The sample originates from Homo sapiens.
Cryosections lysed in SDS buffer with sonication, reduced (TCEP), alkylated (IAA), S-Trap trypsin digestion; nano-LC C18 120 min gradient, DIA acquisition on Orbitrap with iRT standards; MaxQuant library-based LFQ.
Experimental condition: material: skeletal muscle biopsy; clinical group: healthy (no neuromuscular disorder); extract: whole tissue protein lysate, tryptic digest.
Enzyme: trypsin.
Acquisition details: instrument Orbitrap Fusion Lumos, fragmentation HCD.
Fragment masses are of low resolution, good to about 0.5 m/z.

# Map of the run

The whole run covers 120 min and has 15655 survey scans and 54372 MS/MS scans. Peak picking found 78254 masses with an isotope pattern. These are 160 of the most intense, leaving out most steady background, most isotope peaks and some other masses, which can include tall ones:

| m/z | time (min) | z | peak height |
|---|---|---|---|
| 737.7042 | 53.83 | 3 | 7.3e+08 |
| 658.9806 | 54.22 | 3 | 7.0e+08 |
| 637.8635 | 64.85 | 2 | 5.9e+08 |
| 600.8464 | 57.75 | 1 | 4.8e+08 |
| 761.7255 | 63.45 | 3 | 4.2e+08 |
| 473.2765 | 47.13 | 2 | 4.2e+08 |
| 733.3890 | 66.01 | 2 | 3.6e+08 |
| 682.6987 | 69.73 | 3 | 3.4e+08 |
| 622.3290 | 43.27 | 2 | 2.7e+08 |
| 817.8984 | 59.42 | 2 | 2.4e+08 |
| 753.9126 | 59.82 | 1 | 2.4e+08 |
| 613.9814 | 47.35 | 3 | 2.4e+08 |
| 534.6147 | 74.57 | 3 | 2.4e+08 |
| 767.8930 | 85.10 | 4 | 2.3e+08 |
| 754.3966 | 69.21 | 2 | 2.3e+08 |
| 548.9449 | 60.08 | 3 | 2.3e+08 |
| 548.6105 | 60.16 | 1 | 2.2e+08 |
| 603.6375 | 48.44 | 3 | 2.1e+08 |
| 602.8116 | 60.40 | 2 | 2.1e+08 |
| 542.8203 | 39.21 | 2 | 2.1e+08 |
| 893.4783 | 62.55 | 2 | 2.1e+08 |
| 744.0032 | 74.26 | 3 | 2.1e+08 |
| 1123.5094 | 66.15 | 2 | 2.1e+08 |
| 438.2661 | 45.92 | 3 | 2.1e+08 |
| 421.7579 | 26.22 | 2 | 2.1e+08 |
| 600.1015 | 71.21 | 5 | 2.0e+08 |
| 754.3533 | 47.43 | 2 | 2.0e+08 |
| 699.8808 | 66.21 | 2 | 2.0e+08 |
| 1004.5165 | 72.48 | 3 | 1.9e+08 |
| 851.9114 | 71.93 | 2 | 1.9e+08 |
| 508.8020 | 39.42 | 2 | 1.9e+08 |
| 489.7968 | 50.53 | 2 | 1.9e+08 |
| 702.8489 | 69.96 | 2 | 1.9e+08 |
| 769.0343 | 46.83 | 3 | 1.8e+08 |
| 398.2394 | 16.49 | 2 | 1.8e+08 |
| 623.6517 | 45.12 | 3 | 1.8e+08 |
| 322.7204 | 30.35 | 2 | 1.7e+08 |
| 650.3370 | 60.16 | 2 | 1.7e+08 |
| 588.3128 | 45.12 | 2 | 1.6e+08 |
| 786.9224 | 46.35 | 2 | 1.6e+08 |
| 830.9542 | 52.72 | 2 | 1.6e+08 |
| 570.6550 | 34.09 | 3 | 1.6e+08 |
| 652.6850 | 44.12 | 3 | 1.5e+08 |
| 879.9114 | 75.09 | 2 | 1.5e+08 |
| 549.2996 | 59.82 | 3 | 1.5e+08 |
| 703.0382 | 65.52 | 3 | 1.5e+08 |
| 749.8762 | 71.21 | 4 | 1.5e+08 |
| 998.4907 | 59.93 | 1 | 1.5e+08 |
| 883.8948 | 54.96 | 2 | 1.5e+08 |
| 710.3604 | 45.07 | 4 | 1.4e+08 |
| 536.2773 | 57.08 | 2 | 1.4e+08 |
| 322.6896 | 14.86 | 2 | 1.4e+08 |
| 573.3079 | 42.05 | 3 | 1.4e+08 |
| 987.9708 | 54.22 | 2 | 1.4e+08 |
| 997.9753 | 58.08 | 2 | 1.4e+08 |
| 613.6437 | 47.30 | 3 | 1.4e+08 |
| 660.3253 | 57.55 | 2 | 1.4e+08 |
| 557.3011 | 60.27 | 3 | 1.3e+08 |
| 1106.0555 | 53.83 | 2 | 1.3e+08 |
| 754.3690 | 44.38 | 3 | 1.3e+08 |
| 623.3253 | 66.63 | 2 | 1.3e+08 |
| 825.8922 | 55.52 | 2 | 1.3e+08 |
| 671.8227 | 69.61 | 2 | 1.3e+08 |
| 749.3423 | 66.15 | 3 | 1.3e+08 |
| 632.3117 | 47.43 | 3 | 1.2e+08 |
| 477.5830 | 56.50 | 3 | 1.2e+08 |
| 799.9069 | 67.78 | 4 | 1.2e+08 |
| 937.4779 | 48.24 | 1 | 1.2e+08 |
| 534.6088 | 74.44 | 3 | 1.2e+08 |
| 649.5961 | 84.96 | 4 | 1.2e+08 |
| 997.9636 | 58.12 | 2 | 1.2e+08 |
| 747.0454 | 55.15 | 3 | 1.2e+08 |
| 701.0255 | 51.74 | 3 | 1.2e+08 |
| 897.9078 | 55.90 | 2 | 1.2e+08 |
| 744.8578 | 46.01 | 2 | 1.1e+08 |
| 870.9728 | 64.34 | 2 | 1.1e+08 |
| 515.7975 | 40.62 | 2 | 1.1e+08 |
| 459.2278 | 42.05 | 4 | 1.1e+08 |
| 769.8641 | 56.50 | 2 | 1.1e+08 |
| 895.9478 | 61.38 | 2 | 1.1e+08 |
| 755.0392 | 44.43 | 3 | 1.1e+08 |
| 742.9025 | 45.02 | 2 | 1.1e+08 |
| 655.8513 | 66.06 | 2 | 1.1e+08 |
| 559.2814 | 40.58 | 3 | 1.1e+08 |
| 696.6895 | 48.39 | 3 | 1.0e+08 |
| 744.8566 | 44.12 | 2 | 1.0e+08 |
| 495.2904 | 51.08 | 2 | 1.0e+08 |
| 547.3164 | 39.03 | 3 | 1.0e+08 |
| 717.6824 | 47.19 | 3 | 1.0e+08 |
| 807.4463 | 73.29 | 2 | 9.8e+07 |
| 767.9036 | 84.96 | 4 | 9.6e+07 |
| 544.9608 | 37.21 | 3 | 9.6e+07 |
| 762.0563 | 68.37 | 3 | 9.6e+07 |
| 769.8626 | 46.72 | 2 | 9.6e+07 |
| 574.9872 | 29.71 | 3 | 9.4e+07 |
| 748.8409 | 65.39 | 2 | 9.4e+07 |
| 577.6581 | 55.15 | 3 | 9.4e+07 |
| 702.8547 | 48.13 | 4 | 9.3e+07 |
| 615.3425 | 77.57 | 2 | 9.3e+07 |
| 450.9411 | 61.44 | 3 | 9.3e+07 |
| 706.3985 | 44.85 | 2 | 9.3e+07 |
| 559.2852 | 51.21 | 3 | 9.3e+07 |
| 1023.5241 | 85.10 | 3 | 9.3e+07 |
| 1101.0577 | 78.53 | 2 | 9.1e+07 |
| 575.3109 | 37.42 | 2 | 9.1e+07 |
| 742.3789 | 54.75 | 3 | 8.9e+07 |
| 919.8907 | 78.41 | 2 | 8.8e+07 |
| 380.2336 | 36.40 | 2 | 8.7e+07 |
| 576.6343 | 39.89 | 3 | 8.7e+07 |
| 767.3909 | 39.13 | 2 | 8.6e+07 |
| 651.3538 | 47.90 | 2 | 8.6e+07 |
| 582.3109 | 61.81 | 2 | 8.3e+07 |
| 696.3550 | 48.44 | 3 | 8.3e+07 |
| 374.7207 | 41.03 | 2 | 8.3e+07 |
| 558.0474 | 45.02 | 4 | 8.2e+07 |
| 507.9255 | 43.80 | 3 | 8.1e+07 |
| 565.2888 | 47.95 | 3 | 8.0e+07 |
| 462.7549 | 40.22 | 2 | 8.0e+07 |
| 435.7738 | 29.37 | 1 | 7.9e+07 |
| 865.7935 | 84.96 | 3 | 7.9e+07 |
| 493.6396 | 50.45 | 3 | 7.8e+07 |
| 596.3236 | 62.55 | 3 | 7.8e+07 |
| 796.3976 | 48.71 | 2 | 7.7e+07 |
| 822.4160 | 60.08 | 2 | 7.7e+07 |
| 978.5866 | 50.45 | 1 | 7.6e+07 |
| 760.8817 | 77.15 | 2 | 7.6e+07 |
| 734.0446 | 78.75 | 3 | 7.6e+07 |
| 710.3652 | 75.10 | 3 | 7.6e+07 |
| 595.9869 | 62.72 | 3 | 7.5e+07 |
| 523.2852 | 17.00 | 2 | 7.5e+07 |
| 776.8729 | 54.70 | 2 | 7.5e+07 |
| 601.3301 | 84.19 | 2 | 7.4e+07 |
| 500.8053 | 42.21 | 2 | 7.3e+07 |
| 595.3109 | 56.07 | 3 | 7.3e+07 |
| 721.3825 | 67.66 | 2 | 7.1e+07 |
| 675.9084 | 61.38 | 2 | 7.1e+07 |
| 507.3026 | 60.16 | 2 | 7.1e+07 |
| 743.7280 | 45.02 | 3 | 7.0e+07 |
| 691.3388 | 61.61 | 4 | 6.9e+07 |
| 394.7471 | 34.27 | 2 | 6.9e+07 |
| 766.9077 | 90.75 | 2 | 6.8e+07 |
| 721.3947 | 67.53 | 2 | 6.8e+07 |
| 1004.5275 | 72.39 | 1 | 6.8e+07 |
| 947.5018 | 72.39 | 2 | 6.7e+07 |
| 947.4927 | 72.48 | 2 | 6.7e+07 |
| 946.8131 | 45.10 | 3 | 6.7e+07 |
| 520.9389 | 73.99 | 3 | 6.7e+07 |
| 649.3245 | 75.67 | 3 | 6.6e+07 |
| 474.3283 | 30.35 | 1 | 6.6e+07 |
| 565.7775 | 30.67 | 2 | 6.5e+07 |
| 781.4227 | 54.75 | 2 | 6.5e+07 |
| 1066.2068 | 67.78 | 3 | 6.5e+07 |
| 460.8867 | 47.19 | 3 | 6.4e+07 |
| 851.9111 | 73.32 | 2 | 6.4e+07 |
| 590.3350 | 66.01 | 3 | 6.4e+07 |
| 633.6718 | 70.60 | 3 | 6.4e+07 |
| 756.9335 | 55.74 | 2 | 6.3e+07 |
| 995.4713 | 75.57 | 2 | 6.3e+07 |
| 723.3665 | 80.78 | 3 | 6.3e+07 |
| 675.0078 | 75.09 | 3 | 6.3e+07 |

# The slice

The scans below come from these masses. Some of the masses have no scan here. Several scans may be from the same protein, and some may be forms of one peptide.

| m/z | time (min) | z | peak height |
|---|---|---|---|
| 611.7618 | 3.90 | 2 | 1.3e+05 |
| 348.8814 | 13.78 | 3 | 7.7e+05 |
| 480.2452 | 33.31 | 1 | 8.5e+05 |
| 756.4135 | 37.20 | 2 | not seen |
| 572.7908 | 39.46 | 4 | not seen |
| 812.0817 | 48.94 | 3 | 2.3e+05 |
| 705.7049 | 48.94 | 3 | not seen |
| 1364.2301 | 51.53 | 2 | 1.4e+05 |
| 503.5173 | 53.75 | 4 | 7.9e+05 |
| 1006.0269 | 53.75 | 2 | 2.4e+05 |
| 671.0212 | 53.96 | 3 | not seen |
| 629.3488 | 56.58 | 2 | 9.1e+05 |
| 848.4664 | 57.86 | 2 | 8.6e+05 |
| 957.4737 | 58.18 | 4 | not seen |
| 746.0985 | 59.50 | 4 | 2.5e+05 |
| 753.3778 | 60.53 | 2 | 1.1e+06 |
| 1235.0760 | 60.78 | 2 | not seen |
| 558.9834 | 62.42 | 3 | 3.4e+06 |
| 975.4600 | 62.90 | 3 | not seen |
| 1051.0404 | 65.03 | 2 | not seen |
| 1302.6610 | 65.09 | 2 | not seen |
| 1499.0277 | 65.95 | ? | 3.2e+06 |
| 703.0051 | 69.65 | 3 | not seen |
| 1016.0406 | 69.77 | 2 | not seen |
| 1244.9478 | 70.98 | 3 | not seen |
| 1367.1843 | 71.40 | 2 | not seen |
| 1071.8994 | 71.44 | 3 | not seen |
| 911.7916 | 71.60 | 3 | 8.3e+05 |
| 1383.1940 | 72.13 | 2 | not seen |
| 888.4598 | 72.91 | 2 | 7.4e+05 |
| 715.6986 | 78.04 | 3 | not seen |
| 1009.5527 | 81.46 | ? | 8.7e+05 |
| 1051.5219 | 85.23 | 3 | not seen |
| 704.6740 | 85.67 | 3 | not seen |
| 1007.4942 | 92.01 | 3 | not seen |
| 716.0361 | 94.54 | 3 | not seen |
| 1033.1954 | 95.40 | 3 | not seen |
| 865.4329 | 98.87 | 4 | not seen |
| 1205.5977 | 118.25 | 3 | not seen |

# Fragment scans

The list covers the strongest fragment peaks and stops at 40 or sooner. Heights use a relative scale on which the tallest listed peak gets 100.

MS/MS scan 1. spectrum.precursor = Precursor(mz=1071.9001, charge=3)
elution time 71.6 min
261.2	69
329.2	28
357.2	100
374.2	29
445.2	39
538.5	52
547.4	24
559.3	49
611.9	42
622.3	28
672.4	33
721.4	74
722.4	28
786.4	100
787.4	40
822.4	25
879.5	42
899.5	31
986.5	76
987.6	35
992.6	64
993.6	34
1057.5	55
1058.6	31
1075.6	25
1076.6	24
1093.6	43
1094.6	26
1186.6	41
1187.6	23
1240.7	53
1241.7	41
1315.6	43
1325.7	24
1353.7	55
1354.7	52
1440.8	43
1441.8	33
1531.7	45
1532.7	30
Best hit: RTVPPAVTGITFLSGGQSEEEASINLNAINK (prob. 99%)
From: Fructose-bisphosphate aldolase A (ALDOA, P04075)
Ion assignments: 261.2 [y_2]; 329.2 [a_3]; 357.2 [b_3]; 374.2 [y_3]; 445.2 [y_4]; 547.4 [b_11^2+]; 559.3 [y_5]; 622.3 [b_6]; 672.4 [y_6]; 721.4 [b_7]; 722.4 [b_7 isotope]; 786.4 [y_7]; 787.4 [y_7 isotope]; 822.4 [b_8]; 879.5 [b_9]; 899.5 [y_8]; 986.5 [y_9]; 992.6 [b_10]; 993.6 [b_10 isotope]; 1057.5 [y_10]; 1058.6 [y_10 isotope]; 1075.6 [b_11-H2O]; 1093.6 [b_11]; 1094.6 [b_11 isotope]; 1186.6 [y_11]; 1187.6 [y_11 isotope]; 1240.7 [b_12]; 1241.7 [b_12 isotope]; 1315.6 [y_12]; 1325.7 [a_13]; 1353.7 [b_13]; 1354.7 [b_13 isotope]; 1440.8 [b_14]; 1441.8 [b_14 isotope]; 1531.7 [y_14]; 1532.7 [y_14 isotope]

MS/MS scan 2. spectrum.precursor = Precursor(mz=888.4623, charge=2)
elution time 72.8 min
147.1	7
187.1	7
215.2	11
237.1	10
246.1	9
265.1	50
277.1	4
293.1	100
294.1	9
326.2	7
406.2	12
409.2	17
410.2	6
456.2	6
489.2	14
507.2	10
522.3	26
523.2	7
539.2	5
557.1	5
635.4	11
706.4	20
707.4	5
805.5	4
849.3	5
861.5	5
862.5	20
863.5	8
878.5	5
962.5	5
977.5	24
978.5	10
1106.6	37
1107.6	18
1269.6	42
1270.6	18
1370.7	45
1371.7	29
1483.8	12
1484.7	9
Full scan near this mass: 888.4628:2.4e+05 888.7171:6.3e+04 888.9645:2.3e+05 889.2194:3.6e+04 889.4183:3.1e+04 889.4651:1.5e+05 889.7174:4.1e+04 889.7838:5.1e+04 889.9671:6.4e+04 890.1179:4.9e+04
Best hit: YEITYEDGVAILYVK (prob. 99%)
From: Titin (TTN, Q8WZ42)
Ion assignments: 147.1 [y_1]; 246.1 [y_2]; 265.1 [a_2]; 293.1 [b_2]; 406.2 [b_3]; 409.2 [y_3]; 410.2 [y_3 isotope]; 489.2 [b_4-H2O]; 507.2 [b_4]; 522.3 [y_4]; 523.2 [y_4 isotope]; 635.4 [y_5]; 706.4 [y_6]; 707.4 [y_6 isotope]; 805.5 [y_7]; 862.5 [y_8]; 863.5 [y_8 isotope]; 977.5 [y_9]; 978.5 [y_9 isotope]; 1106.6 [y_10]; 1107.6 [y_10 isotope]; 1269.6 [y_11]; 1270.6 [y_11 isotope]; 1370.7 [y_12]; 1371.7 [y_12 isotope]; 1483.8 [y_13]; 1484.7 [y_13 isotope]

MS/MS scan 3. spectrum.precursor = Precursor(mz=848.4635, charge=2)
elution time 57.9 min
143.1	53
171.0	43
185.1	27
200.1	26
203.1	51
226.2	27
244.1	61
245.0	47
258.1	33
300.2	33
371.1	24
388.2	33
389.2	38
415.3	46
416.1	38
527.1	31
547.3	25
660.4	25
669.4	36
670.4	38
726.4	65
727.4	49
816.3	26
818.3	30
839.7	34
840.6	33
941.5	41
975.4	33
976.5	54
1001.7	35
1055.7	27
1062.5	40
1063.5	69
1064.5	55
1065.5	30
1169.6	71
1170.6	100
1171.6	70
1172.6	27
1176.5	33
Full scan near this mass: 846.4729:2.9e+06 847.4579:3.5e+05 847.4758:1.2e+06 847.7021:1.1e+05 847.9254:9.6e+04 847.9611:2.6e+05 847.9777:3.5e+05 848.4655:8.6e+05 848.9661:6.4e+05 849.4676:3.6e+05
Best hit: AVENINNTLGPALLQ(deam)K (prob. 90%)
From: Beta-enolase (ENO3, P13929)
Ion assignments: 143.1 [a_2]; 171.0 [b_2]; 258.1 [y_2-H2O]; 300.2 [b_3]; 371.1 [y_3-H2O]; 389.2 [y_3]; 670.4 [y_6]; 839.7 [precursor-H2O^2+]; 941.5 [y_9]; 1055.7 [y_10]; 1169.6 [y_11]; 1176.5 [b_12-H2O]

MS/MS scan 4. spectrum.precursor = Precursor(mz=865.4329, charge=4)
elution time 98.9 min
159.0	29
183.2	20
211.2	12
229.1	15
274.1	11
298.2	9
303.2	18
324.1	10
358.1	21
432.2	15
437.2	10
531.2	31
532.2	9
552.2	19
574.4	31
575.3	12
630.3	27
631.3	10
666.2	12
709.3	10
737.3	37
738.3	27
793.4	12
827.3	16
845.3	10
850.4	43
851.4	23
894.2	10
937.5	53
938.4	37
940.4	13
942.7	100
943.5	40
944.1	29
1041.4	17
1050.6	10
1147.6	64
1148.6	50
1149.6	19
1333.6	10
Best hit: IDEIDATSITISWEPPELDGGAPLSGYVVEQR with an M+1 precursor (prob. 90%)
From: Titin (TTN, Q8WZ42)
Ion assignments: 159.0 [imm W]; 229.1 [b_2]; 303.2 [y_2]; 358.1 [b_3]; 432.2 [y_3]; 531.2 [y_4]; 532.2 [y_4 isotope]; 574.4 [y_10^2+]; 630.3 [y_5]; 631.3 [y_5 isotope]; 793.4 [y_6]; 827.3 [b_8-H2O]; 845.3 [b_8]; 850.4 [y_7]; 851.4 [y_7 isotope]; 894.2 [y_17^2+]; 937.5 [y_8]; 938.4 [y_8 isotope]; 940.4 [b_9-H2O or b_17-H2O^2+]; 942.7 [y_18^2+]; 1041.4 [b_10-H2O]; 1050.6 [y_9]; 1147.6 [y_10]; 1148.6 [y_10 isotope]; 1333.6 [b_26^2+]

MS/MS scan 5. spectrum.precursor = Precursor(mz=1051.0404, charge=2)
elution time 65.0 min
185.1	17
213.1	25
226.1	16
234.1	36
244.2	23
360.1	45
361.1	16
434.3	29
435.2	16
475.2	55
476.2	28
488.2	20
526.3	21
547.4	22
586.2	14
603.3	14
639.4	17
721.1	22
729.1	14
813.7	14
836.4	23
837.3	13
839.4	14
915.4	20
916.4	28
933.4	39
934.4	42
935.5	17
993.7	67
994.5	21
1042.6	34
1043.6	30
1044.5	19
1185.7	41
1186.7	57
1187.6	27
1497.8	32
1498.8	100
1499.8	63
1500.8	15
Best hit: DPFDKPSQ(deam)PGELEILSISK (prob. 85%); else another sequence or form (prob. 15%)
From: Titin (TTN, Q8WZ42)
Ion assignments: 185.1 [a_2]; 213.1 [b_2]; 234.1 [y_2]; 360.1 [b_3]; 361.1 [b_3 isotope]; 434.3 [y_4]; 475.2 [b_4]; 547.4 [y_5]; 586.2 [b_5-NH3]; 603.3 [b_5]; 916.4 [b_8]; 934.4 [b_17^2+]; 993.7 [y_18^2+]; 1185.7 [y_11]; 1498.8 [y_14]; 1499.8 [y_14 isotope]

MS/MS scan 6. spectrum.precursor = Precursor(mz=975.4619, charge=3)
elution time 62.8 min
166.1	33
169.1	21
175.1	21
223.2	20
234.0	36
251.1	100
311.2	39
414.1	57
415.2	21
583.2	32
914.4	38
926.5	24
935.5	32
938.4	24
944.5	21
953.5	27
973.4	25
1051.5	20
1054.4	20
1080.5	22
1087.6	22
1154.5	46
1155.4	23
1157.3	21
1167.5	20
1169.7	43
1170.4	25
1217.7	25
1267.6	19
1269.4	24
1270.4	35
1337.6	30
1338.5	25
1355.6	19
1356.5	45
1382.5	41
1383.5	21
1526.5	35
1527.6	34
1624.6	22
Best hit: IHYTNTSGVLTLEILDCHTDDSGTYR (prob. 90%)
From: Titin (TTN, Q8WZ42)
Ion assignments: 175.1 [y_1]; 223.2 [a_2]; 251.1 [b_2]; 414.1 [b_3]; 415.2 [b_3 isotope]; 583.2 [y_5]; 914.4 [y_8]; 973.4 [b_9]; 1051.5 [y_9]; 1054.4 [y_19^2+]; 1154.5 [y_10]; 1155.4 [y_10 isotope]; 1269.4 [y_11]; 1337.6 [y_24^2+]; 1382.5 [y_12]; 1383.5 [y_12 isotope]; 1624.6 [y_14]

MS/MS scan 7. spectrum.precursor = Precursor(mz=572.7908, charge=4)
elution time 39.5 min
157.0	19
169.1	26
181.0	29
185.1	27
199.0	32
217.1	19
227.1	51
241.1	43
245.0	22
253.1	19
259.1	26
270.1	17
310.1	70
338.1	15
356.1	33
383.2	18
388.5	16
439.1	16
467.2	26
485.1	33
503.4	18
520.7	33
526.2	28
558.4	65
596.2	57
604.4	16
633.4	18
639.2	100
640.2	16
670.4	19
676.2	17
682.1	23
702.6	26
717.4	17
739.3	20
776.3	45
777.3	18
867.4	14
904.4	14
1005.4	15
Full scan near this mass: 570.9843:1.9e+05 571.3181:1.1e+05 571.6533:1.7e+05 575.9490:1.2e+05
Best hit: EDEELLRPVTTTQHLSEYK (prob. 99%)
From: Titin (TTN, Q8WZ42)
Ion assignments: 227.1 [b_2-H2O]; 245.0 [b_2]; 310.1 [y_2]; 356.1 [b_3-H2O]; 439.1 [y_3]; 485.1 [b_4-H2O]; 503.4 [y_8^2+]; 520.7 [y_13^3+]; 526.2 [y_4]; 558.4 [y_14^3+]; 596.2 [y_15^3+]; 604.4 [y_10^2+]; 639.2 [y_5]; 640.2 [y_5 isotope]; 682.1 [y_17^3+]; 702.6 [y_12^2+]; 776.3 [y_6]; 777.3 [y_6 isotope]; 867.4 [b_7-H2O]; 904.4 [y_7]; 1005.4 [y_8]

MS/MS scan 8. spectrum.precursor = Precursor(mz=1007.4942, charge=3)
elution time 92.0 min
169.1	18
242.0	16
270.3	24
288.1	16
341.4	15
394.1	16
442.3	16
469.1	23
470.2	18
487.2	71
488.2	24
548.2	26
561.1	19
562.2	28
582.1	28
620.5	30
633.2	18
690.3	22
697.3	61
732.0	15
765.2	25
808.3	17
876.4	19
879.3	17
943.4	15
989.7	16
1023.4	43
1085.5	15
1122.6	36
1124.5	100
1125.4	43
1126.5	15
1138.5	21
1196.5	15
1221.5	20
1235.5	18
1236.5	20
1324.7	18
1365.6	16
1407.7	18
Best hit: PNSGIIDPGSTVTVSVMLQPFDYDPNEK (prob. 90%)
From: Vesicle-associated membrane protein-associated protein A (VAPA, Q9P0L0)
Ion assignments: 487.2 [y_4]; 488.2 [y_4 isotope]; 582.1 [b_6]; 697.3 [b_7]; 765.2 [y_6]; 876.4 [b_18-H2O^2+ or b_18-NH3^2+]; 1085.5 [y_19^2+]; 1124.5 [y_9]; 1125.4 [y_9 isotope]; 1138.5 [b_12]; 1221.5 [b_13-H2O]; 1235.5 [y_10-NH3]; 1365.6 [y_11]; 1407.7 [b_15-H2O]

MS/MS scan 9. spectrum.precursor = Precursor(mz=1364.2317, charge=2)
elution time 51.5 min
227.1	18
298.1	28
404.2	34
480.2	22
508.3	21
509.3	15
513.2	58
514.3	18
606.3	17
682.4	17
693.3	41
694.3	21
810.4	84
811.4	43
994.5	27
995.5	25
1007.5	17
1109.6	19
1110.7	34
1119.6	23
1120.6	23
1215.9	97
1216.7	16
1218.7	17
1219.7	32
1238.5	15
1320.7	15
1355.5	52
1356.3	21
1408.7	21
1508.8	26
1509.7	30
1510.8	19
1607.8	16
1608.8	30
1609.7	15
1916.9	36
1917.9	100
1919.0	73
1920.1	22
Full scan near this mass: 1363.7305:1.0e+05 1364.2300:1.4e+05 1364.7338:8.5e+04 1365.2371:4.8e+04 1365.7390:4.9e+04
Best hit: APEPISSKPVIVTGLQ(deam)DTTVSSDSVAK (prob. 65%); else APEPISSKPVIVTGLQDTTVSSDSVAK with an M+1 precursor (prob. 20%); else another sequence or form (prob. 15%)
The 1 Da shift has two readings: isotope or deamidation.
From: Titin (TTN, Q8WZ42)
Ion assignments under the best match: 298.1 [b_3]; 404.2 [y_4]; 480.2 [a_5]; 508.3 [b_5]; 606.3 [y_6]; 682.4 [b_7]; 693.3 [y_7]; 694.3 [y_7 isotope]; 810.4 [b_8]; 811.4 [b_8 isotope]; 994.5 [y_10]; 1109.6 [y_11]; 1110.7 [y_22^2+]; 1119.6 [b_11]; 1215.9 [y_24^2+]; 1218.7 [b_12]; 1238.5 [y_12]; 1355.5 [precursor-H2O^2+]; 1408.7 [y_14]; 1509.7 [y_15]; 1510.8 [y_15 isotope]; 1608.8 [y_16]; 1609.7 [y_16 isotope]; 1917.9 [y_19]; 1919.0 [y_19 isotope]

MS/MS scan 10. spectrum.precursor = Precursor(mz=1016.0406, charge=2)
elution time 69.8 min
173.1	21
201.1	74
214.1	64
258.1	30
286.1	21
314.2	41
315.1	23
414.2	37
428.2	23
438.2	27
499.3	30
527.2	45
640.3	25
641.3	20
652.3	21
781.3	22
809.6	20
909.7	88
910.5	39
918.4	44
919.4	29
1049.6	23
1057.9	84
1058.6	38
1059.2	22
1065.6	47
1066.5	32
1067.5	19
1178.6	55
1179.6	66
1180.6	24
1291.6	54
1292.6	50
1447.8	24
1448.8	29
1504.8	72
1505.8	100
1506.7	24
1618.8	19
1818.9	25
Best hit: VNPCIGGVILFHETLYQK (prob. 99%)
From: Fructose-bisphosphate aldolase A (ALDOA, P04075)
Ion assignments: 214.1 [b_2]; 258.1 [y_2-NH3]; 414.2 [b_4]; 438.2 [y_3]; 499.3 [a_5]; 527.2 [b_5]; 641.3 [b_7]; 652.3 [y_5]; 781.3 [y_6]; 809.6 [y_14^2+]; 909.7 [y_16^2+]; 918.4 [y_7]; 919.4 [y_7 isotope]; 1065.6 [y_8]; 1066.5 [y_8 isotope]; 1178.6 [y_9]; 1291.6 [y_10]; 1292.6 [y_10 isotope]; 1447.8 [y_12]; 1504.8 [y_13]

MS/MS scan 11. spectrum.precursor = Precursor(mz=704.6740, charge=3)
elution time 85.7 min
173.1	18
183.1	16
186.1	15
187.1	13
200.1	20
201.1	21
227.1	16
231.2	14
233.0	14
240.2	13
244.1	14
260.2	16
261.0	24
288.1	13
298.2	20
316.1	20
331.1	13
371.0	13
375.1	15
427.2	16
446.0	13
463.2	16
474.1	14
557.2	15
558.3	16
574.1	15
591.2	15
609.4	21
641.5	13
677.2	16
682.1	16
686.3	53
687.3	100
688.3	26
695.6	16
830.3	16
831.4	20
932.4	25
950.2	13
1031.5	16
Best hit: DSLMQALASYVC(cam)YPHSLR with an M+1 precursor (prob. 90%)
From: E3 ubiquitin-protein ligase RNF123 (RNF123, Q5XPI4)
Ion assignments: 288.1 [y_2 or a_3]; 298.2 [b_3-H2O]; 316.1 [b_3]; 375.1 [y_3]; 557.2 [b_5-H2O]; 591.2 [y_5-H2O]; 609.4 [y_5]; 641.5 [y_10^2+]; 677.2 [y_11^2+]; 830.3 [b_8]; 932.4 [y_7]; 1031.5 [y_8]

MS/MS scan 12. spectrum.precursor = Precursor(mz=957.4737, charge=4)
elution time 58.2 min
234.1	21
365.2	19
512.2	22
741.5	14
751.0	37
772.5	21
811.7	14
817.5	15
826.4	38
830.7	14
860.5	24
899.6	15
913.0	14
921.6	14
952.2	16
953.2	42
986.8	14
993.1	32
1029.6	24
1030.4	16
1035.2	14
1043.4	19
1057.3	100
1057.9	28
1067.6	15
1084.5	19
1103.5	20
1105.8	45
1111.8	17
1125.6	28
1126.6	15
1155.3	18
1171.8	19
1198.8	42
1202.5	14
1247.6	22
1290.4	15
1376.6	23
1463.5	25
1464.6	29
Best hit: IMAEREDEELLRPVTTTQHLSEYKSELDFMSK with an M+1 precursor (prob. 90%)
From: Titin (TTN, Q8WZ42)
Ion assignments: 234.1 [y_2]; 365.2 [y_3]; 512.2 [y_4]; 751.0 [b_19^3+]; 817.5 [b_21^3+]; 860.5 [b_22^3+]; 921.6 [y_15^2+]; 986.8 [b_25^3+]; 993.1 [b_17^2+]; 1029.6 [b_26^3+]; 1057.3 [b_18^2+]; 1084.5 [y_9]; 1103.5 [b_9]; 1105.8 [b_28^3+]; 1125.6 [b_19^2+]; 1247.6 [y_10]; 1290.4 [b_22^2+]; 1376.6 [y_11]; 1463.5 [y_12]; 1464.6 [y_12 isotope]

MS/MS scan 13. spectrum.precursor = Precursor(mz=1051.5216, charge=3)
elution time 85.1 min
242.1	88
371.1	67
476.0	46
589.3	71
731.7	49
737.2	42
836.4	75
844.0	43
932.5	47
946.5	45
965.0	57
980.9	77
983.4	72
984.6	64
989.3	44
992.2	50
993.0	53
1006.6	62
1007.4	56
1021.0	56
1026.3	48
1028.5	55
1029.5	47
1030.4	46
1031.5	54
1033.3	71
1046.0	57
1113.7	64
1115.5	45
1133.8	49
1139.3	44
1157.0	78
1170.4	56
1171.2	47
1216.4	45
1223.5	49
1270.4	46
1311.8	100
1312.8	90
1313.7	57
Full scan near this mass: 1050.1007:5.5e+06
Best hit: LQELESLIANLGTGDEM(ox)VTDQAFEDRLK with an M+1 precursor (prob. 55%); else LQELESLIANLGTGDEM(ox)VTDQ(deam)AFEDRLK (prob. 25%); else another sequence or form (prob. 20%)
The 1 Da shift has two readings: isotope or deamidation.
From: Laminin subunit gamma-1 (LAMC1, P11047), if the peptide is right
Ion assignments under the best match: 242.1 [b_2]; 371.1 [b_3]; 1006.6 [y_8]; 1021.0 [y_18^2+]; 1113.7 [y_20^2+]; 1170.4 [y_21^2+]; 1270.4 [y_23^2+]

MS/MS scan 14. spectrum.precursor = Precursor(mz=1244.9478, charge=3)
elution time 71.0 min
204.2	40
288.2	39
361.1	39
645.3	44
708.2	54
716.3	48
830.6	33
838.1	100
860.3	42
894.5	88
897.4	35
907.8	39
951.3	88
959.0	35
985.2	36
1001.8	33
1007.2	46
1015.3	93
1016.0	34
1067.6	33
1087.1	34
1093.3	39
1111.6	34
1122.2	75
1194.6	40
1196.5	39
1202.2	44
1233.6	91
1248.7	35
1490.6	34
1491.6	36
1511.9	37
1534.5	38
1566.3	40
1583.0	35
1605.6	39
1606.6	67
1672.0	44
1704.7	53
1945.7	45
Best hit: KPLNFQNLPEHLDQLLQVDNEEEESQGQVEGR (prob. 90%)
From: E3 ubiquitin-protein ligase RNF123 (RNF123, Q5XPI4)
Ion assignments: 361.1 [y_3]; 645.3 [y_6]; 716.3 [b_12^2+]; 838.1 [b_14^2+]; 860.3 [y_8]; 894.5 [b_15^2+ or y_23^3+]; 951.3 [b_16^2+]; 1015.3 [b_17^2+]; 1122.2 [b_19^2+]; 1202.2 [y_31^3+]; 1490.6 [y_13]; 1491.6 [y_13 isotope]; 1605.6 [y_14]; 1704.7 [y_15]; 1945.7 [y_17]

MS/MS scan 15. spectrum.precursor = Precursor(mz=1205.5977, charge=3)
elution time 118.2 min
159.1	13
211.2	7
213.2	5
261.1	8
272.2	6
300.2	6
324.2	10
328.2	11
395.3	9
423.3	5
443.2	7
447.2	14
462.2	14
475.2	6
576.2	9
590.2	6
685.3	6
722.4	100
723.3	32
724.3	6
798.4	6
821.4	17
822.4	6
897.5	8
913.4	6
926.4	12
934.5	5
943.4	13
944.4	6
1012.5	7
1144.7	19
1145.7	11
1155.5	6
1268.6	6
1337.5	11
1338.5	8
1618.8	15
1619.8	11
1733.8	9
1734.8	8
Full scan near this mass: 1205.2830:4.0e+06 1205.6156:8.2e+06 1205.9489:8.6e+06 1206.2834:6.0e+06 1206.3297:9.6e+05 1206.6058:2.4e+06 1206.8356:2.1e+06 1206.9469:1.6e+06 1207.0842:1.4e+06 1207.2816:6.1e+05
Best hit: unidentified

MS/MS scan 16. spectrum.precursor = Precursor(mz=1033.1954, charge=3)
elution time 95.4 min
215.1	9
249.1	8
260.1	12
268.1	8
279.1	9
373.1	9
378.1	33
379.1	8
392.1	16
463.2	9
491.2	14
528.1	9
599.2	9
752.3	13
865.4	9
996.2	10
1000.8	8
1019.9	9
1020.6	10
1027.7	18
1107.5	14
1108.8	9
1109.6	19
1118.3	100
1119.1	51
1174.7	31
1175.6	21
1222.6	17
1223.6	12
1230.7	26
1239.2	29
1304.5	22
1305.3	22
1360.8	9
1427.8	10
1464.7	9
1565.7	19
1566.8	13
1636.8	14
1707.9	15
Best hit: VDYLMQLPVAMEAATNKDELIAYELTR (prob. 99%)
From: Ubiquitin carboxyl-terminal hydrolase 13 (USP13, Q92995)
Ion assignments: 215.1 [b_2]; 260.1 [y_4^2+]; 378.1 [b_3]; 379.1 [b_3 isotope]; 463.2 [a_4]; 491.2 [b_4]; 752.3 [y_6]; 865.4 [y_7]; 996.2 [b_18^2+]; 1019.9 [y_18^2+]; 1107.5 [y_9]; 1118.3 [y_20^2+]; 1174.7 [y_21^2+]; 1222.6 [y_10]; 1223.6 [y_10 isotope]; 1304.5 [y_23^2+]; 1360.8 [y_24^2+]; 1464.7 [y_12]; 1565.7 [y_13]; 1566.8 [y_13 isotope]; 1636.8 [y_14]; 1707.9 [y_15]

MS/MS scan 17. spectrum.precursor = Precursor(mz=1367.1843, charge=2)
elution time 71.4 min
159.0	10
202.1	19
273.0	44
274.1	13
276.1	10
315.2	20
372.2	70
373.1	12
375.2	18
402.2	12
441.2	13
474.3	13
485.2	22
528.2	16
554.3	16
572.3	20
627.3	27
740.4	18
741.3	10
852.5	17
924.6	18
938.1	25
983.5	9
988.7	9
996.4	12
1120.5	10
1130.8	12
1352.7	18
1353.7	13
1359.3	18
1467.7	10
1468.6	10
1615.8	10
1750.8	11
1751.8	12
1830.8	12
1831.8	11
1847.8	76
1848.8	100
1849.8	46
Best hit: NSAVISWKPPADDGGSWITNYVVEK (prob. 99%)
From: Titin (TTN, Q8WZ42)
Ion assignments: 159.0 [imm W]; 202.1 [b_2]; 273.0 [b_3]; 276.1 [y_2]; 372.2 [b_4]; 373.1 [b_4 isotope]; 375.2 [y_3]; 474.3 [y_4]; 485.2 [b_5]; 554.3 [b_6-H2O]; 572.3 [b_6]; 740.4 [b_7-H2O]; 852.5 [y_7]; 924.6 [y_17^2+]; 983.5 [b_9]; 988.7 [y_18^2+]; 1352.7 [y_12]; 1353.7 [y_12 isotope]; 1467.7 [y_13]; 1468.6 [y_13 isotope]; 1750.8 [y_16]; 1830.8 [y_17-NH3]; 1831.8 [y_17-NH3 isotope]; 1847.8 [y_17]; 1848.8 [y_17 isotope]

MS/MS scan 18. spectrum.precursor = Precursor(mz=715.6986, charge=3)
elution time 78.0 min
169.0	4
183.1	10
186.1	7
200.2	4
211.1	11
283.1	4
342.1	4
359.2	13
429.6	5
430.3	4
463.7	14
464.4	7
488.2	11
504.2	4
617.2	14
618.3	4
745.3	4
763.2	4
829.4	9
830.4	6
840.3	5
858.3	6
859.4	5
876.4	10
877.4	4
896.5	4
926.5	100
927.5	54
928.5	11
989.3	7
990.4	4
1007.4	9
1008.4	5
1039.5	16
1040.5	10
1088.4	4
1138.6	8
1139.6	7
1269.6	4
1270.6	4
Best hit: GQC(cam)SATASLMVLPLVEEPSR (prob. 99%)
From: Titin (TTN, Q8WZ42)
Ion assignments: 169.0 [b_2-NH3]; 186.1 [b_2]; 342.1 [y_3-NH3]; 359.2 [y_3]; 463.7 [y_8^2+]; 488.2 [y_4]; 504.2 [b_5]; 617.2 [y_5]; 618.3 [y_5 isotope]; 745.3 [b_8-H2O]; 763.2 [b_8]; 829.4 [y_7]; 830.4 [y_7 isotope]; 858.3 [b_9-H2O]; 876.4 [b_9]; 877.4 [b_9 isotope]; 926.5 [y_8]; 927.5 [y_8 isotope]; 989.3 [b_10-H2O]; 1007.4 [b_10]; 1008.4 [b_10 isotope]; 1039.5 [y_9]; 1040.5 [y_9 isotope]; 1088.4 [b_11-H2O]; 1138.6 [y_10]; 1139.6 [y_10 isotope]; 1269.6 [y_11]; 1270.6 [y_11 isotope]

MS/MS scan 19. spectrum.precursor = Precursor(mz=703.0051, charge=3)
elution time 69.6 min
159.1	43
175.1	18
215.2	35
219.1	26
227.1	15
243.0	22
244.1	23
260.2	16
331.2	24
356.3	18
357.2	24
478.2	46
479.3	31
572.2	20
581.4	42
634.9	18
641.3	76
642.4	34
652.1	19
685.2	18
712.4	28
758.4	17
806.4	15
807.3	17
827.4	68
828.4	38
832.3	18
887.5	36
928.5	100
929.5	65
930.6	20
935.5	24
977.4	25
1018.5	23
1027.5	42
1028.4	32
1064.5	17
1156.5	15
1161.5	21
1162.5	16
Best hit: IENYDQSTQVTWYFGVR with an M+1 precursor (prob. 98%)
From: Titin (TTN, Q8WZ42)
Ion assignments: 159.1 [imm W]; 175.1 [y_1]; 215.2 [a_2]; 243.0 [b_2]; 331.2 [y_3]; 357.2 [b_3]; 478.2 [y_4]; 641.3 [y_5]; 642.4 [y_5 isotope]; 827.4 [y_6]; 828.4 [y_6 isotope]; 832.3 [b_7-H2O]; 928.5 [y_7]; 929.5 [y_7 isotope]; 1027.5 [y_8]; 1028.4 [y_8 isotope]; 1161.5 [b_10-NH3]; 1162.5 [b_10-NH3 isotope]

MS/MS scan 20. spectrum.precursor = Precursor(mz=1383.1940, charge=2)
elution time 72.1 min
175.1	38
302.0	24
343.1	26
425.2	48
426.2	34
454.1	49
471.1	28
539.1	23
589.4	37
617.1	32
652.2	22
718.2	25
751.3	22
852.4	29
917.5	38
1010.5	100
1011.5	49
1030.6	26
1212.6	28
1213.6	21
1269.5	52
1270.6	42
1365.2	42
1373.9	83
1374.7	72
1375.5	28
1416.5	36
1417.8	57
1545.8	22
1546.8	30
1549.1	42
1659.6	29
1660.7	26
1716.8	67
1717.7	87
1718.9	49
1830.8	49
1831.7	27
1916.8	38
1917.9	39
Best hit: QDGGLYTLSLGNEFGSDSATVNIHIR with an M+1 precursor (prob. 80%); else QDGGLYTLSLGN(deam)EFGSDSATVNIHIR (prob. 10%)
The 1 Da shift has two readings: isotope or deamidation.
From: Titin (TTN, Q8WZ42)
Ion assignments under the best match: 175.1 [y_1]; 425.2 [y_3]; 454.1 [b_5-NH3]; 471.1 [b_5]; 617.1 [b_6-NH3]; 652.2 [y_5]; 718.2 [b_7-NH3]; 751.3 [y_6]; 852.4 [y_7]; 917.5 [b_9-H2O]; 1010.5 [y_9]; 1011.5 [y_9 isotope]; 1030.6 [b_10-H2O]; 1212.6 [y_11]; 1213.6 [y_11 isotope]; 1269.5 [y_12]; 1270.6 [y_12 isotope]; 1373.9 [precursor-H2O^2+]; 1416.5 [y_13]; 1545.8 [y_14]; 1659.6 [y_15]; 1660.7 [y_15 isotope]; 1716.8 [y_16]; 1717.7 [y_16 isotope]; 1916.8 [y_18]; 1917.9 [y_18 isotope]

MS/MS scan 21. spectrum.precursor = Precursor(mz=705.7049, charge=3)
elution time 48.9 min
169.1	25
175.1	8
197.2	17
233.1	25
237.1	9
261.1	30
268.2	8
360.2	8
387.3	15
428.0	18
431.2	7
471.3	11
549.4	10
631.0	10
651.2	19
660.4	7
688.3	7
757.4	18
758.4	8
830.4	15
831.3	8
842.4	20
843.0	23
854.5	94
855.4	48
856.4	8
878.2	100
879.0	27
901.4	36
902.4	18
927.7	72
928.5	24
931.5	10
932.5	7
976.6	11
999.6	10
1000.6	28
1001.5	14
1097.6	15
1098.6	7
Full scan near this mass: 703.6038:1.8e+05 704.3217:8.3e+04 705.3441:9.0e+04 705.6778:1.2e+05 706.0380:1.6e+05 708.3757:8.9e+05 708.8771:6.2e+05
Best hit: YPVAGYRPLQDPPSADLVR with an M+1 precursor (prob. 85%); else another sequence or form (prob. 15%)
From: E3 ubiquitin-protein ligase RNF123 (RNF123, Q5XPI4)
Ion assignments: 175.1 [y_1]; 233.1 [a_2]; 261.1 [b_2]; 360.2 [b_3]; 387.3 [y_3]; 428.0 [y_8^2+]; 431.2 [b_4]; 549.4 [y_10^2+]; 631.0 [b_11^2+]; 651.2 [b_6 or y_18^3+]; 660.4 [y_6]; 757.4 [y_7]; 758.4 [y_7 isotope]; 842.4 [y_15^2+]; 854.5 [y_8]; 855.4 [y_8 isotope]; 878.2 [y_16^2+]; 927.7 [y_17^2+]; 1097.6 [y_10]; 1098.6 [y_10 isotope]

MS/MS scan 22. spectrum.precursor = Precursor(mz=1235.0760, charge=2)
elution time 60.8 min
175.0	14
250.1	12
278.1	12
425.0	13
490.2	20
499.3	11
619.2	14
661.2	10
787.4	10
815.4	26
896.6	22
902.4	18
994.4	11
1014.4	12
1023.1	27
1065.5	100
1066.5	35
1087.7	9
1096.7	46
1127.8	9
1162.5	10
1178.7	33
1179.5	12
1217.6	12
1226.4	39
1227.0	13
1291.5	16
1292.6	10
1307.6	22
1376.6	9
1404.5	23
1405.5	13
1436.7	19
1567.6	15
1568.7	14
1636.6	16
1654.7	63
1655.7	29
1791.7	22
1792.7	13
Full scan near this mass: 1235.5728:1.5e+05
Best hit: NYFGPVHSMEELPGYEETLTR (prob. 99%)
From: E3 ubiquitin-protein ligase RNF123 (RNF123, Q5XPI4)
Ion assignments: 175.0 [y_1]; 250.1 [a_2]; 278.1 [b_2]; 425.0 [b_3]; 490.2 [y_4]; 619.2 [y_5]; 661.2 [b_6-NH3]; 787.4 [a_7]; 815.4 [b_7]; 896.6 [y_15^2+]; 902.4 [b_8]; 994.4 [y_17^2+]; 1023.1 [y_18^2+]; 1065.5 [y_9]; 1066.5 [y_9 isotope]; 1096.7 [y_19^2+]; 1162.5 [b_10]; 1178.7 [y_10]; 1179.5 [y_10 isotope]; 1226.4 [precursor-H2O^2+]; 1227.0 [precursor-NH3^2+]; 1291.5 [b_11]; 1292.6 [b_11 isotope]; 1307.6 [y_11]; 1376.6 [a_12]; 1404.5 [b_12]; 1405.5 [b_12 isotope]; 1436.7 [y_12]; 1567.6 [y_13]; 1568.7 [y_13 isotope]; 1636.6 [y_14-H2O]; 1654.7 [y_14]; 1655.7 [y_14 isotope]; 1791.7 [y_15]; 1792.7 [y_15 isotope]

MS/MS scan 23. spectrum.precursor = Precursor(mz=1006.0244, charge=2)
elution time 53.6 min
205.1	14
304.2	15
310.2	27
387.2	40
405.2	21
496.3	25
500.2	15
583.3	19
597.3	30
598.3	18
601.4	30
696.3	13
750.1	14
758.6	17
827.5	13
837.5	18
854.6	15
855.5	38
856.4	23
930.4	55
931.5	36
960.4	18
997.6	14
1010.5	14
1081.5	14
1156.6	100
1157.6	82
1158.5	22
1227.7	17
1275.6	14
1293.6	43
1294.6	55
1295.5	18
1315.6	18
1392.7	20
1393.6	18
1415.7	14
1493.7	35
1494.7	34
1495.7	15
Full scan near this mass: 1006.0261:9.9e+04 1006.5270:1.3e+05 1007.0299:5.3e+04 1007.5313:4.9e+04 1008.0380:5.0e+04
Best hit: FGVTITVHPEPHVTWYK (prob. 99%)
From: Titin (TTN, Q8WZ42)
Ion assignments: 205.1 [b_2]; 304.2 [b_3]; 310.2 [y_2]; 387.2 [b_4-H2O]; 405.2 [b_4]; 496.3 [y_3]; 500.2 [b_5-H2O]; 597.3 [y_4]; 601.4 [b_6-H2O]; 696.3 [y_5]; 758.6 [b_14^2+]; 827.5 [a_8]; 837.5 [b_8-H2O]; 854.6 [y_14^2+]; 855.5 [b_8]; 856.4 [b_8 isotope]; 930.4 [y_7]; 931.5 [y_7 isotope]; 1081.5 [b_10]; 1156.6 [y_9]; 1157.6 [y_9 isotope]; 1275.6 [y_10-H2O]; 1293.6 [y_10]; 1315.6 [b_12]; 1392.7 [y_11]; 1393.6 [y_11 isotope]; 1493.7 [y_12]; 1494.7 [y_12 isotope]

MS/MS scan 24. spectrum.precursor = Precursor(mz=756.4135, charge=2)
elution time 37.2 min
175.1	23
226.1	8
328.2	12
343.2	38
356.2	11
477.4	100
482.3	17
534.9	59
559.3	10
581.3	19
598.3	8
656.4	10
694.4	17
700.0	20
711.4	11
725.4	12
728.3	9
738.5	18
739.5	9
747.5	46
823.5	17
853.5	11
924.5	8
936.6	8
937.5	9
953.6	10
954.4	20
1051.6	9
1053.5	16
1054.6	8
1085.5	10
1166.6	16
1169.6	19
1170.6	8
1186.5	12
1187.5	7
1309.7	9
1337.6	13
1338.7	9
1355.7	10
Best hit: LSQDDLEIVRPAR (prob. 99%)
From: Titin (TTN, Q8WZ42)
Ion assignments: 175.1 [y_1]; 343.2 [y_3]; 356.2 [y_6^2+]; 477.4 [y_8^2+]; 482.3 [y_4-NH3]; 534.9 [y_9^2+]; 559.3 [b_5]; 581.3 [y_5-NH3]; 598.3 [y_5]; 656.4 [y_11^2+]; 694.4 [y_6-NH3]; 700.0 [y_12^2+]; 711.4 [y_6]; 747.5 [precursor-H2O^2+]; 823.5 [y_7-NH3]; 936.6 [y_8-NH3]; 953.6 [y_8]; 1051.6 [y_9-NH3]; 1166.6 [y_10-NH3]; 1169.6 [b_10]; 1170.6 [b_10 isotope]; 1309.7 [a_12]; 1337.6 [b_12]; 1338.7 [b_12 isotope]

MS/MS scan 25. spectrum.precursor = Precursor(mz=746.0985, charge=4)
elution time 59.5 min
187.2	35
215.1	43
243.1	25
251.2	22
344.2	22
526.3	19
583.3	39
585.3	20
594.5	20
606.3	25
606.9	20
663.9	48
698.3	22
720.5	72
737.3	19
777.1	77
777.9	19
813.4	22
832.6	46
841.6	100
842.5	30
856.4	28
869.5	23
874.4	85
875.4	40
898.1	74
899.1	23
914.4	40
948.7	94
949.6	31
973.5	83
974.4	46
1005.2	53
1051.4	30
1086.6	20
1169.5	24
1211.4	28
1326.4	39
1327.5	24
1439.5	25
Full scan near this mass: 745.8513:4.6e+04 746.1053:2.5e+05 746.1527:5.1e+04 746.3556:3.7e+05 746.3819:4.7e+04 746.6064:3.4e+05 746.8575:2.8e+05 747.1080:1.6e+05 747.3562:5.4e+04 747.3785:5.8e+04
Compared with scan 6, the neutral mass is about 57.00 Da heavier. The peaks in common include that scan's b_2, b_9, y_5, y_8 and y_9. Moved by the same mass: scan 6's y_10 to 1211.4, y_11 to 1326.4, y_12 to 1439.5.
Best hit: IHYTNTSGVLTLEILDC(cam)HTDDSGTYR (prob. 90%)
From: Titin (TTN, Q8WZ42)
Ion assignments: 251.2 [b_2]; 526.3 [y_9^2+]; 583.3 [y_5]; 594.5 [b_11^2+]; 606.3 [y_10^2+]; 663.9 [y_11^2+]; 698.3 [y_6]; 720.5 [y_12^2+]; 777.1 [y_13^2+]; 813.4 [y_7]; 841.6 [y_14^2+]; 856.4 [b_8-H2O]; 874.4 [b_8]; 875.4 [b_8 isotope]; 898.1 [y_15^2+]; 914.4 [y_8]; 948.7 [y_16^2+]; 973.5 [b_9]; 974.4 [b_9 isotope]; 1005.2 [y_17^2+]; 1051.4 [y_9]; 1086.6 [b_10]; 1169.5 [b_11-H2O]; 1211.4 [y_10]; 1326.4 [y_11]; 1327.5 [y_11 isotope]; 1439.5 [y_12]

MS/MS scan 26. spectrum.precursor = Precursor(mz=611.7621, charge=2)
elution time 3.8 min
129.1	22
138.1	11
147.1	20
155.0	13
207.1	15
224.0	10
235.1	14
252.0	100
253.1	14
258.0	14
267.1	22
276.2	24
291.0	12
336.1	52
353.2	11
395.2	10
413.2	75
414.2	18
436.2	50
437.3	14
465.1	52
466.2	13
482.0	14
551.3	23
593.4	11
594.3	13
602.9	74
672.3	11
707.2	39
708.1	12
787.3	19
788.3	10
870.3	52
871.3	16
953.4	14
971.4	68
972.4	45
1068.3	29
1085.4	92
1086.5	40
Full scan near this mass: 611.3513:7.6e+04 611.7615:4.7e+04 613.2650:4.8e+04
Best hit: HNTYGVDC(cam)EK (prob. 99%)
From: Laminin subunit gamma-1 (LAMC1, P11047)
Ion assignments: 129.1 [y_1-H2O]; 147.1 [y_1]; 224.0 [a_2]; 235.1 [b_2-NH3]; 252.0 [b_2]; 258.0 [y_2-H2O]; 276.2 [y_2]; 336.1 [b_3-NH3]; 353.2 [b_3]; 436.2 [y_3]; 437.3 [y_3 isotope]; 551.3 [y_4]; 602.9 [precursor-H2O^2+]; 672.3 [b_6]; 707.2 [y_6]; 708.1 [y_6 isotope]; 787.3 [b_7]; 788.3 [b_7 isotope]; 870.3 [y_7]; 871.3 [y_7 isotope]; 953.4 [y_8-H2O]; 971.4 [y_8]; 972.4 [y_8 isotope]; 1068.3 [y_9-NH3]; 1085.4 [y_9]; 1086.5 [y_9 isotope]

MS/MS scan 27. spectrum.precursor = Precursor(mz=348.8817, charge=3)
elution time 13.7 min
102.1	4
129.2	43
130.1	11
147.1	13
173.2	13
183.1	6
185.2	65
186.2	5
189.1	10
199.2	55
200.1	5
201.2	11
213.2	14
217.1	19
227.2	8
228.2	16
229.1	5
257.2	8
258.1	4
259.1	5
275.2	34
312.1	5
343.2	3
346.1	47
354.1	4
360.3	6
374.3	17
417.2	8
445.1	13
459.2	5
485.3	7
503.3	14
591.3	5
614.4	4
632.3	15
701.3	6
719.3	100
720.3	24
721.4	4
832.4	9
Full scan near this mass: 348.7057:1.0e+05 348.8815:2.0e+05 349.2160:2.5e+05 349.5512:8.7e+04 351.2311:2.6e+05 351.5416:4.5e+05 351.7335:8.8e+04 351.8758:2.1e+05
Best hit: VLISEEVKK (prob. 99%)
From: Titin (TTN, Q8WZ42)
Ion assignments: 129.2 [y_1-H2O]; 147.1 [y_1]; 185.2 [a_2]; 213.2 [b_2]; 257.2 [y_2-H2O]; 275.2 [y_2]; 360.3 [y_6^2+]; 374.3 [y_3]; 485.3 [y_4-H2O]; 503.3 [y_4]; 614.4 [y_5-H2O]; 632.3 [y_5]; 701.3 [y_6-H2O]; 719.3 [y_6]; 720.3 [y_6 isotope]; 832.4 [y_7]

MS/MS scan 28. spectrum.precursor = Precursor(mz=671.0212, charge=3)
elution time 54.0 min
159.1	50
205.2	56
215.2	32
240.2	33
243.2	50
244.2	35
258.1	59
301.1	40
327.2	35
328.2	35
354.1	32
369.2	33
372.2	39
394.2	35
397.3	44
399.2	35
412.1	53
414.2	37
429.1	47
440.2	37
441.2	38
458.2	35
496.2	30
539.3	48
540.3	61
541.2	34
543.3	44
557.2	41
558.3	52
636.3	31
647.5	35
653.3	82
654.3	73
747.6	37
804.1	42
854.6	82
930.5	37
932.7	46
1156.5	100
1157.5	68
The same neutral mass as scan 23, at another charge and at about the same time. Recurring here: scan 23's b_2, y_3, y_7, y_9 and y_14^2+.
Best hit: FGVTITVHPEPHVTWYK (prob. 99%)
From: Titin (TTN, Q8WZ42)
Ion assignments: 159.1 [imm W]; 205.2 [b_2]; 354.1 [y_8^3+]; 496.2 [y_3]; 647.5 [y_10^2+]; 747.6 [y_12^2+]; 804.1 [y_13^2+]; 854.6 [y_14^2+]; 930.5 [y_7]; 932.7 [y_16^2+]; 1156.5 [y_9]; 1157.5 [y_9 isotope]

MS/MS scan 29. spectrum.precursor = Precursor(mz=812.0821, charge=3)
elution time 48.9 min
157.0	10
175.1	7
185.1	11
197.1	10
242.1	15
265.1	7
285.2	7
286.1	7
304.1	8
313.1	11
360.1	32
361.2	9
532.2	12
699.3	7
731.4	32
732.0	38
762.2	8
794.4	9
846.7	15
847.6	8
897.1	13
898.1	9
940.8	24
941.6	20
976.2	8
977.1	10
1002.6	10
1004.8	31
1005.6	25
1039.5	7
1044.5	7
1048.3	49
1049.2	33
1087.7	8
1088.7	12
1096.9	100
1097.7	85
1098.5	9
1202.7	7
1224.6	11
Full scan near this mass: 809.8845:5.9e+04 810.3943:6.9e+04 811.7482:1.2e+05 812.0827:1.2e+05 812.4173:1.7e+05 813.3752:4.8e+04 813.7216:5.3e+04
Best hit: AAVPSGASTGIYEALELRDGDKGR with an M+1 precursor (prob. 35%); else another sequence or form (prob. 65%)
From: Beta-enolase (ENO3, P13929), if the peptide is right
Ion assignments: 157.0 [y_1-H2O]; 175.1 [y_1]; 242.1 [b_3]; 360.1 [y_3]; 361.2 [y_3 isotope]; 532.2 [y_5]; 699.3 [y_20^3+]; 731.4 [y_21^3+]; 846.7 [y_15^2+]; 897.1 [y_16^2+]; 940.8 [y_17^2+]; 976.2 [y_18^2+]; 1004.8 [y_19^2+]; 1048.3 [y_20^2+]; 1087.7 [y_21-H2O^2+]; 1096.9 [y_21^2+]

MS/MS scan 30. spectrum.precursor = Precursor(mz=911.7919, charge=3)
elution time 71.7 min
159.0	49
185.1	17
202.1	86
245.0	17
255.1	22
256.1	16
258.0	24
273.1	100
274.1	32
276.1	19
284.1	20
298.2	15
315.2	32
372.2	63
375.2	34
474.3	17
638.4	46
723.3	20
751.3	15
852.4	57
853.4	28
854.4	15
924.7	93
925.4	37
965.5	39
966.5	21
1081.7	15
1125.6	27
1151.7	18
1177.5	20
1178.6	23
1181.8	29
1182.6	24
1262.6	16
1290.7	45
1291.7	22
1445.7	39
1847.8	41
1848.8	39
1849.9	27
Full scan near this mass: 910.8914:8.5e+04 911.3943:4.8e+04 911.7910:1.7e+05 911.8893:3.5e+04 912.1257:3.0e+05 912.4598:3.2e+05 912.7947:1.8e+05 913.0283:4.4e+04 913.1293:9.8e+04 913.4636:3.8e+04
Same neutral mass as scan 17, at another charge and at about the same time. The peaks in common include scan 17's b_3, b_4, y_2, y_3, y_4, y_7, y_17 and y_17^2+.
Best hit: NSAVISWKPPADDGGSWITNYVVEK (prob. 99%)
From: Titin (TTN, Q8WZ42)
Ion assignments: 159.0 [imm W]; 185.1 [b_2-NH3]; 202.1 [b_2]; 245.0 [a_3]; 255.1 [b_3-H2O]; 258.0 [y_2-H2O]; 273.1 [b_3]; 276.1 [y_2]; 372.2 [b_4]; 375.2 [y_3]; 474.3 [y_4]; 751.3 [y_6]; 852.4 [y_7]; 853.4 [y_7 isotope]; 924.7 [y_17^2+]; 965.5 [y_8]; 1081.7 [y_19^2+]; 1151.7 [y_9 or b_11]; 1181.8 [y_21^2+]; 1847.8 [y_17]; 1848.8 [y_17 isotope]

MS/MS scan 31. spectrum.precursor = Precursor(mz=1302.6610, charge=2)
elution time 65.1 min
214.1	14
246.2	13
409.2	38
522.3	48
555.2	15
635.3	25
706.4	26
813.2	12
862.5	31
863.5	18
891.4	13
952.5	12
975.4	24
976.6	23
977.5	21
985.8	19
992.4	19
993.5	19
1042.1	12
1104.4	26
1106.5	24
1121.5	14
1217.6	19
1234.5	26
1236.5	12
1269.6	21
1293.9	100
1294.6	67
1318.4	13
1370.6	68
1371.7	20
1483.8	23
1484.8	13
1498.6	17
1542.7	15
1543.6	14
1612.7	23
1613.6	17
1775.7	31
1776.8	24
Compared with scan 2, the neutral mass is about 828.40 Da heavier. The peaks in common include that scan's y_4, y_6, y_8, y_9, y_10, y_11, y_12 and y_13. Shifted by that mass: scan 2's b_2 to 1121.5 (b_9 here), b_3 to 1234.5 (b_10 here).
Best hit: QLENSEKYEITYEDGVAILYVK (prob. 99%)
From: Titin (TTN, Q8WZ42)
Ion assignments: 214.1 [a_2]; 246.2 [y_2]; 409.2 [y_3]; 522.3 [y_4]; 555.2 [b_5-NH3]; 635.3 [y_5 or y_11^2+]; 706.4 [y_6]; 862.5 [y_8]; 863.5 [y_8 isotope]; 952.5 [y_16^2+]; 975.4 [b_8-NH3]; 977.5 [y_9]; 992.4 [b_8]; 1042.1 [b_18^2+]; 1104.4 [b_9-NH3]; 1106.5 [y_10]; 1121.5 [b_9]; 1217.6 [b_10-NH3]; 1234.5 [b_10]; 1269.6 [y_11]; 1293.9 [precursor-H2O^2+]; 1294.6 [precursor-NH3^2+]; 1370.6 [y_12]; 1371.7 [y_12 isotope]; 1483.8 [y_13]; 1484.8 [y_13 isotope]; 1498.6 [b_12]; 1612.7 [y_14]; 1613.6 [y_14 isotope]; 1775.7 [y_15]; 1776.8 [y_15 isotope]

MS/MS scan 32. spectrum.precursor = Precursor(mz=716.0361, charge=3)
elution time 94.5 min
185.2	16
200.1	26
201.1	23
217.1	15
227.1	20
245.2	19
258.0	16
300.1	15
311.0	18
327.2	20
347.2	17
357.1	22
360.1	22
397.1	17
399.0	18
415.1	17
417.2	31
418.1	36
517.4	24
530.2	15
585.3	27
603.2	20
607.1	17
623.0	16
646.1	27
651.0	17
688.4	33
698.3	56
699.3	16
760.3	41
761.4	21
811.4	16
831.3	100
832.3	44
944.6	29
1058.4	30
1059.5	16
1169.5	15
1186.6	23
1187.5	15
Best hit: MGIDISVLMGANIANEVAAEK (prob. 99%)
From: Glycerol-3-phosphate dehydrogenase 1-like protein (GPD1L, Q8N335)
Ion assignments: 258.0 [y_2-H2O]; 347.2 [y_3]; 399.0 [b_4-H2O]; 417.2 [b_4]; 418.1 [y_4]; 517.4 [y_5]; 530.2 [b_5]; 646.1 [y_6]; 688.4 [a_7]; 698.3 [b_7-H2O]; 699.3 [b_7-H2O isotope]; 760.3 [y_7]; 761.4 [y_7 isotope]; 811.4 [b_8-H2O]; 831.3 [y_8]; 832.3 [y_8 isotope]; 944.6 [y_9]; 1058.4 [y_10]; 1059.5 [y_10 isotope]; 1169.5 [y_12-NH3]; 1186.6 [y_12]; 1187.5 [y_12 isotope]

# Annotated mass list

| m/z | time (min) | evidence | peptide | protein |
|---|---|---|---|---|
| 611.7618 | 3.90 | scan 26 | HNTYGVDC(cam)EK | LAMC1 |
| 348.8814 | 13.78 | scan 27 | VLISEEVKK | TTN |
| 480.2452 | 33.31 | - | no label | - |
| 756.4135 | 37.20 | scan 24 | LSQDDLEIVRPAR | TTN |
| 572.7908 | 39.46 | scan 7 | EDEELLRPVTTTQHLSEYK | TTN |
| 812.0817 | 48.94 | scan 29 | AAVPSGASTGIYEALELRDGDKGR with an M+1 precursor (only a guess) | ENO3, if the peptide is right |
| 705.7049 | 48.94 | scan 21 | YPVAGYRPLQDPPSADLVR with an M+1 precursor | RNF123 |
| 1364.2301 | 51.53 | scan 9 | APEPISSKPVIVTGLQ(deam)DTTVSSDSVAK (uncertain) | TTN |
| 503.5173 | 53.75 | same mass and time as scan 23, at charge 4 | FGVTITVHPEPHVTWYK | TTN |
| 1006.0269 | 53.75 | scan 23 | FGVTITVHPEPHVTWYK | TTN |
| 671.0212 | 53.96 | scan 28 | FGVTITVHPEPHVTWYK | TTN |
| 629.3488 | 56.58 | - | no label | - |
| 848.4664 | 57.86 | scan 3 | AVENINNTLGPALLQ(deam)K | ENO3 |
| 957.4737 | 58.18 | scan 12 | IMAEREDEELLRPVTTTQHLSEYKSELDFMSK with an M+1 precursor | TTN |
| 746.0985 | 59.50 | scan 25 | IHYTNTSGVLTLEILDC(cam)HTDDSGTYR | TTN |
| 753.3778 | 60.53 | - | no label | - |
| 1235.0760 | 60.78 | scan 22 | NYFGPVHSMEELPGYEETLTR | RNF123 |
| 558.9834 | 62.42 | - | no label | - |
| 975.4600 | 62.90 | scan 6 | IHYTNTSGVLTLEILDCHTDDSGTYR | TTN |
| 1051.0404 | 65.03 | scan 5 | DPFDKPSQ(deam)PGELEILSISK | TTN |
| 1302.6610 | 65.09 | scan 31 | QLENSEKYEITYEDGVAILYVK | TTN |
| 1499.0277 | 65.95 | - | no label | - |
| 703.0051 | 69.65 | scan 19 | IENYDQSTQVTWYFGVR with an M+1 precursor | TTN |
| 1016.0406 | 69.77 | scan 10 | VNPCIGGVILFHETLYQK | ALDOA |
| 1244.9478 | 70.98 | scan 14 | KPLNFQNLPEHLDQLLQVDNEEEESQGQVEGR | RNF123 |
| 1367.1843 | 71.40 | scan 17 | NSAVISWKPPADDGGSWITNYVVEK | TTN |
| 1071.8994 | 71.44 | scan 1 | RTVPPAVTGITFLSGGQSEEEASINLNAINK | ALDOA |
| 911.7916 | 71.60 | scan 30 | NSAVISWKPPADDGGSWITNYVVEK | TTN |
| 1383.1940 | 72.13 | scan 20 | QDGGLYTLSLGNEFGSDSATVNIHIR with an M+1 precursor (uncertain) | TTN |
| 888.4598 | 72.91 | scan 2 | YEITYEDGVAILYVK | TTN |
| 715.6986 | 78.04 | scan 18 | GQC(cam)SATASLMVLPLVEEPSR | TTN |
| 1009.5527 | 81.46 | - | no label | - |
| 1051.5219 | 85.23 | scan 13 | LQELESLIANLGTGDEM(ox)VTDQAFEDRLK with an M+1 precursor (uncertain) | LAMC1, if the peptide is right |
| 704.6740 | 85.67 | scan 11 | DSLMQALASYVC(cam)YPHSLR with an M+1 precursor | RNF123 |
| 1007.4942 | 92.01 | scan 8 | PNSGIIDPGSTVTVSVMLQPFDYDPNEK | VAPA |
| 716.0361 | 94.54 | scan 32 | MGIDISVLMGANIANEVAAEK | GPD1L |
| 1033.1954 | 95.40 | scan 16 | VDYLMQLPVAMEAATNKDELIAYELTR | USP13 |
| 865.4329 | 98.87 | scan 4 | IDEIDATSITISWEPPELDGGAPLSGYVVEQR with an M+1 precursor | TTN |
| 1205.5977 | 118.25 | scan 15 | no label | - |

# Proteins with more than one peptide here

- Scans 1 and 10: 2 peptides of Fructose-bisphosphate aldolase A (ALDOA, P04075). These scans cover residues 70-87 and 259-289 of its 364 residues.
- Scans 2, 4, 5, 6, 7, 9, 12, 17, 18, 19, 20, 23, 24, 25, 27, 28, 30 and 31: 15 peptides of Titin (TTN, Q8WZ42). These scans cover residues 30768-30799, 31353-31371, 31665-31689, 32518-32556, 32636-32652, 32983-32995, 33123-33154, 33347-33372, 33771-33797, 33929-33937, 34140-34159 and 34323-34348 of its 34350 residues.
- Scans 11, 14, 21 and 22: 4 peptides of E3 ubiquitin-protein ligase RNF123 (RNF123, Q5XPI4). These scans cover residues 57-88, 256-274, 879-899 and 920-937 of its 1314 residues.